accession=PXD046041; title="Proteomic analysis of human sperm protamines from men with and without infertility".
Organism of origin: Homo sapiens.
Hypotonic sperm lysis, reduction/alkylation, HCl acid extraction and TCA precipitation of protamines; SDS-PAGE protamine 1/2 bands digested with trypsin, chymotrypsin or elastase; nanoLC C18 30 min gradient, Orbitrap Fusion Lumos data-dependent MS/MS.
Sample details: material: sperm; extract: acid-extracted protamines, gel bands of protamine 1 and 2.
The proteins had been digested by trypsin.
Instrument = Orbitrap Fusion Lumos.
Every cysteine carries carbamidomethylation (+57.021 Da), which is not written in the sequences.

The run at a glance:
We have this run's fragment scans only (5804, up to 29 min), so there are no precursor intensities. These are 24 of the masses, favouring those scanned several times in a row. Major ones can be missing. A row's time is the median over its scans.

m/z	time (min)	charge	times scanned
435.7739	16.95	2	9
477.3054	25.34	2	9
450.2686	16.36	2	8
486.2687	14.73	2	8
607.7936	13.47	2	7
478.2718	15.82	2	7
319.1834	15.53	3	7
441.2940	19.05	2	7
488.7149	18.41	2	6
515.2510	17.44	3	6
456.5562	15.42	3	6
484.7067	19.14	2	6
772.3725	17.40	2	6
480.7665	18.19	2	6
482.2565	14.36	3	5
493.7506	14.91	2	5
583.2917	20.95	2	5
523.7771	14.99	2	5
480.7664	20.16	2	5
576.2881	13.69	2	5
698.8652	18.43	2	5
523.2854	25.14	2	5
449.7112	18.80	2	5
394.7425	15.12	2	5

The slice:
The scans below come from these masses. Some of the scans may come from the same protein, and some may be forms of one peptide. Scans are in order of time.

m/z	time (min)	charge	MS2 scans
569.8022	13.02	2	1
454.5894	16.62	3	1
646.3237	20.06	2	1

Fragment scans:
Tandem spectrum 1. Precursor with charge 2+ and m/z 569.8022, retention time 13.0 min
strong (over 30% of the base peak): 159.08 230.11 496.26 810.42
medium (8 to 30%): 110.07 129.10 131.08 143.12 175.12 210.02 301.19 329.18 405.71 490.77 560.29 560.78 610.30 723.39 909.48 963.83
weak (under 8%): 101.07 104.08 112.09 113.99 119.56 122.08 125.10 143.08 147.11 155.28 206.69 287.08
Marked peaks: 175.12 is y(1), 496.26 is y(4), 610.30 is y(5), 723.39 is y(6), 810.42 is y(7), 405.71 is y(7)^2+, 909.48 is y(8), 490.77 is y(9)^2+, 159.08 is b(2), 230.11 is b(3), 329.18 is b(4), 131.08 is a(2), 301.19 is a(4), 143.08 is int. AA, 110.07 is imm(H), 112.09 is imm(R-NH3)
Ranked matches:
* SAAVSLNPSHR - very high
From: Isoform 7 of Septin-4 (SEPTIN4, O43236-7) (or a close relative)

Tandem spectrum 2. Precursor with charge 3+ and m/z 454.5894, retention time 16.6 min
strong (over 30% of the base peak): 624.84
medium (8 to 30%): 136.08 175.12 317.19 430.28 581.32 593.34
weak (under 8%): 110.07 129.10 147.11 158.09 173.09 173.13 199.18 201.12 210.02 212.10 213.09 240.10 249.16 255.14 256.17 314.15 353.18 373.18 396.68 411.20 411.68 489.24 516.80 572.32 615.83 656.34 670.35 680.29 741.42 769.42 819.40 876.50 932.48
Marked peaks: 175.12 is y(1), 317.19 is y(3), 430.28 is y(4), 593.34 is y(5), 876.50 is y(8), 516.80 is y(9)^2+, 581.32 is y(10)^2+, 624.84 is y(11)^2+, 201.12 is b(2), 670.35 is b(6), 769.42 is b(7), 932.48 is b(8), 158.09 is y(1)-NH3, 572.32 is y(10)-H2O^2+, 615.83 is y(11)-H2O^2+, 173.13 is a(2), 741.42 is a(7), 256.17 is int. LAA, 373.18 is int. SER, 136.08 is imm(Y)
Ranked matches:
* ISERPSVYLAAR - very high
From: Cylicin-2 (CYLC2, Q14093)

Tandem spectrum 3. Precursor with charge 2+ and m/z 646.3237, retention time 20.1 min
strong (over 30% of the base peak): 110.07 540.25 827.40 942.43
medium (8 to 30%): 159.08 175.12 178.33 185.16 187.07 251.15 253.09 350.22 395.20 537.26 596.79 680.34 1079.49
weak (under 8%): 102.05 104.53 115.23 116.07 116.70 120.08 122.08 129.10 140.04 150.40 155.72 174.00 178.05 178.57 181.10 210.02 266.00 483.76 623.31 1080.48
Marked peaks: 175.12 is y(1), 395.20 is y(3), 623.31 is y(5), 680.34 is y(6), 827.40 is y(7), 942.43 is y(8), 1079.49 is y(9), 540.25 is y(9)^2+, 596.79 is y(10)^2+, 350.22 is b(3), 185.16 is a(2), 251.15 is int. LH, 253.09 is int. HD, 110.07 is imm(H), 120.08 is imm(F)
Ranked matches:
* VLHDFGLDGYR - very high
From: Sperm acrosome membrane-associated protein 3 (SPACA3, Q8IXA5)

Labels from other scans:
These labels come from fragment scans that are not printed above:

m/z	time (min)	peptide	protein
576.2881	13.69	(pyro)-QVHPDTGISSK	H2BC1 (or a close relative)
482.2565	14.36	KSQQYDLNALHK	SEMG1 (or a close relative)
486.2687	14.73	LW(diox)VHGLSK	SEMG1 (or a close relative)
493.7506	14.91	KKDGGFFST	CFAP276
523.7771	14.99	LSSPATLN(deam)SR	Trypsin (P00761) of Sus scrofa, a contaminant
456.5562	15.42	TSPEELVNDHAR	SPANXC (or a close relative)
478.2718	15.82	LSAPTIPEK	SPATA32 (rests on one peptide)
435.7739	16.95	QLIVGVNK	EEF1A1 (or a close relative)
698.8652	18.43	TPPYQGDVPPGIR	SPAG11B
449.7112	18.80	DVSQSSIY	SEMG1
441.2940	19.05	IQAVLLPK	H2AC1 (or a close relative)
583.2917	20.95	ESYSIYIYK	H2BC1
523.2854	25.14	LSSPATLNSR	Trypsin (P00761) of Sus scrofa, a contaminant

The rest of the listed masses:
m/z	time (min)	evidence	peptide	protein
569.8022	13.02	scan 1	SAAVSLNPSHR	SEPTIN4 (or a close relative)
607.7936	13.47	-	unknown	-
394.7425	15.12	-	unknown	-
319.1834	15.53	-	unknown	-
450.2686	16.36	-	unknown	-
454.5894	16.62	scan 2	ISERPSVYLAAR	CYLC2
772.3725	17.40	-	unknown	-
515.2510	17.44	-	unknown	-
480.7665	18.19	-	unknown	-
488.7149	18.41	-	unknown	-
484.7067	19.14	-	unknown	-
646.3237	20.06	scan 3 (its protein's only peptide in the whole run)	VLHDFGLDGYR	SPACA3 (rests on one peptide)
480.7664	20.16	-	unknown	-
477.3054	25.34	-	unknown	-